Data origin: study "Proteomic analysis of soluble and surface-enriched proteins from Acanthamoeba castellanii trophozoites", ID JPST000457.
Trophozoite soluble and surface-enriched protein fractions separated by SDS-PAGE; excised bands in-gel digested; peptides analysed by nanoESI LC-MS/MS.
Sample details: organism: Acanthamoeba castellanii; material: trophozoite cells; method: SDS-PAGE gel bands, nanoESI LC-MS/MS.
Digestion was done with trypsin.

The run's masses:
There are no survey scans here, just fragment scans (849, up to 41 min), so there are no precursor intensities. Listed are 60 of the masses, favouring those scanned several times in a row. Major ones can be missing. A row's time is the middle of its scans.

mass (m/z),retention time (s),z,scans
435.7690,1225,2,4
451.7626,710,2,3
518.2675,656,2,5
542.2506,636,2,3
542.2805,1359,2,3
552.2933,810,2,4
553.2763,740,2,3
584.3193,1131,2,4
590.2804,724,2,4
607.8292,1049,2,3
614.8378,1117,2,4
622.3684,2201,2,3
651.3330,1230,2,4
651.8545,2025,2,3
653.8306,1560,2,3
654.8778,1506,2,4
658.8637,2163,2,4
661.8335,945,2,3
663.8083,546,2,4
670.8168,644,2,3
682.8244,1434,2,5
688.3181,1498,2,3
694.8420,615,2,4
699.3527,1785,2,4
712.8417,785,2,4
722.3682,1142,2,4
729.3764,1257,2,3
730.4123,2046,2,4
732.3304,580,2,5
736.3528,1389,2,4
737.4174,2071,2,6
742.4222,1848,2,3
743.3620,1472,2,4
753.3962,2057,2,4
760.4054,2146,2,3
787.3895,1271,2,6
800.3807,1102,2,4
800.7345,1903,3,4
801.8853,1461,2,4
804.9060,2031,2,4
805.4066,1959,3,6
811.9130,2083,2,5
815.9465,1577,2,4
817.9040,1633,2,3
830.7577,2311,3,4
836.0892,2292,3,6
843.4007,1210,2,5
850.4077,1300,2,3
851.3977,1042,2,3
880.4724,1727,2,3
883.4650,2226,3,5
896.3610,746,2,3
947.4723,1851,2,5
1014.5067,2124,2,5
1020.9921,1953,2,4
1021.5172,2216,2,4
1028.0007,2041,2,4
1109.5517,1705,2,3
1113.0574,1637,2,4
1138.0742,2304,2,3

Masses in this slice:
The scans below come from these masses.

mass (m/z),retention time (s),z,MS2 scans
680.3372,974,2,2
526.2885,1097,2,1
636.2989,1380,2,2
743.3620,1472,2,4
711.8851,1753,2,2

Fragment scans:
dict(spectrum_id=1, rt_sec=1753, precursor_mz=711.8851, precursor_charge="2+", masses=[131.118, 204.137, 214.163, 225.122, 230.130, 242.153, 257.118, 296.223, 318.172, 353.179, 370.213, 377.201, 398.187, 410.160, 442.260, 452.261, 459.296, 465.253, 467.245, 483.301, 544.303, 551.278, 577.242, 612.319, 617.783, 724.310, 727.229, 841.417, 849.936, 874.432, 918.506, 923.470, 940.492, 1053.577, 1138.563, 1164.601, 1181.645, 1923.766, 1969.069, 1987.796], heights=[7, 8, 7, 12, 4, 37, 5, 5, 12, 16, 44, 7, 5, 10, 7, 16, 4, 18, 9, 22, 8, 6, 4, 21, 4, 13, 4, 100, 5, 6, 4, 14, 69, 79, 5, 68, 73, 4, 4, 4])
Matches:
1. IQQLVTQFFNGK, probability 99%
Ions assigned:
204.137  y2
318.172  y3
465.253  y4
612.319  y5
841.417  y7
940.492  y8
1053.577  y9
1181.645  y10
242.153  b2
370.213  b3
483.301  b4
923.470  y8-17
1164.601  y10-17
225.122  b2-17
353.179  b3-17

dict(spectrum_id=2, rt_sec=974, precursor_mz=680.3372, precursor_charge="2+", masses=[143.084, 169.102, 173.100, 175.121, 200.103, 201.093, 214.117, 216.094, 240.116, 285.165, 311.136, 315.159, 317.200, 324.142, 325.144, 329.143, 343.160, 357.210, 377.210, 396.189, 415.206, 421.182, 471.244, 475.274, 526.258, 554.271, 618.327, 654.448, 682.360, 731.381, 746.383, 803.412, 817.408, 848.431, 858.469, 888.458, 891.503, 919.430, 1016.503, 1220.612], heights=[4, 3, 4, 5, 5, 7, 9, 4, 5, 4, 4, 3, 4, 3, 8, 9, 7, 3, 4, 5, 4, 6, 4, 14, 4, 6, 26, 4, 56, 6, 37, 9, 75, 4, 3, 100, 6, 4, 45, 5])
Matches:
1. AAAEQAAAEATQAR selected as M+1, probability 99%
Ions assigned:
175.121  y1
746.383  y7
817.408  y8
888.458  y9
1016.503  y10
143.084  b2
214.117  b3
343.160  b4
200.103  internal QA
311.136  internal AEQ-18
329.143  internal AEQ

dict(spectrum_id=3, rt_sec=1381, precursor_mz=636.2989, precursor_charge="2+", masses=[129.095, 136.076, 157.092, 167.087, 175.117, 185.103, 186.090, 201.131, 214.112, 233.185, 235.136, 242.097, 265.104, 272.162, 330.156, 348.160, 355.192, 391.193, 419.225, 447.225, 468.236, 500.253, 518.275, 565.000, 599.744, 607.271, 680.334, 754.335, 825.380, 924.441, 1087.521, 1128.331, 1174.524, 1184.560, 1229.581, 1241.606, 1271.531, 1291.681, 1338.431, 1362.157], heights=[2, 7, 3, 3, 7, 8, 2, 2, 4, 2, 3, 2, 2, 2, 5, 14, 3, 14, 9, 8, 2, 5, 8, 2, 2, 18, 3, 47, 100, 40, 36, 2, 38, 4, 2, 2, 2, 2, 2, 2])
Matches:
1. PSYVAFTDSER, probability 99%
Ions assigned:
175.117  y1
391.193  y3
607.271  y5
754.335  y6
825.380  y7
924.441  y8
1087.521  y9
1174.524  y10
348.160  b3
447.225  b4
500.253  b5-18
136.076  immonium Y

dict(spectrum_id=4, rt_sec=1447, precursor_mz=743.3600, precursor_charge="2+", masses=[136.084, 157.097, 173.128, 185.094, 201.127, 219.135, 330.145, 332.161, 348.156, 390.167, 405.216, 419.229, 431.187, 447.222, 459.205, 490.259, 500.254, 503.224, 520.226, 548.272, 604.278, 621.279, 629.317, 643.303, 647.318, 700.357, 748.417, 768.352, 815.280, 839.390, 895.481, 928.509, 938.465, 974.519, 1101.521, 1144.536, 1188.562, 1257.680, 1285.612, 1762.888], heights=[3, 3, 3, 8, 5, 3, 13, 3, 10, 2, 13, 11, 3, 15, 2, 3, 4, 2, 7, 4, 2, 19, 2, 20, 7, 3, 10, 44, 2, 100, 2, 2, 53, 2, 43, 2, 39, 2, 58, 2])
Matches:
1. VTPSYVAFTDTER, probability 99%
Ions assigned:
405.216  y3
520.226  y4
621.279  y5
768.352  y6
839.390  y7
938.465  y8
1101.521  y9
1188.562  y10
1285.612  y11
643.303  y11^2
201.127  b2
548.272  b5
629.317  b6-18
700.357  b7-18
173.128  a2
157.097  internal PS-28
185.094  internal PS
330.145  internal PSY-18
348.156  internal PSY
419.229  internal VAFT
447.222  internal PSYV

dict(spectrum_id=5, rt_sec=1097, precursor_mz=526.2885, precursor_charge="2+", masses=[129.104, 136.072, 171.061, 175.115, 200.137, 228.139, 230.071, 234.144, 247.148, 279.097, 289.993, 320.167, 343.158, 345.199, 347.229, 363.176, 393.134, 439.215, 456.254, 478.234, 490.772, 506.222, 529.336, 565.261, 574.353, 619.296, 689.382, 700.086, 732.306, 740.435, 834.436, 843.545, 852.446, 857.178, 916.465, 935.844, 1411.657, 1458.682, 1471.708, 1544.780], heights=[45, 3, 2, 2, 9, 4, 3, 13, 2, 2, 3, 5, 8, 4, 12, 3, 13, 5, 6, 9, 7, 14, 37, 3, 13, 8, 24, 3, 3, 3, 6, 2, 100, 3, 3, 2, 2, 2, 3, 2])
Matches:
1. AKYDNILSK, probability 99%
Ions assigned:
234.144  y2
347.229  y3
574.353  y5
689.382  y6
345.199  y6^2
852.446  y7
490.772  y8^2
200.137  b2
478.234  b4
129.104  y1-18
834.436  y7-18
279.097  internal YD
506.222  internal YDNI

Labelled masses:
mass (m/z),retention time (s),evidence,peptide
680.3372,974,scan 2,AAAEQAAAEATQAR selected as M+1
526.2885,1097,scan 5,AKYDNILSK
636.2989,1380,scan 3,PSYVAFTDSER
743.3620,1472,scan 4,VTPSYVAFTDTER
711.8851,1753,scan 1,IQQLVTQFFNGK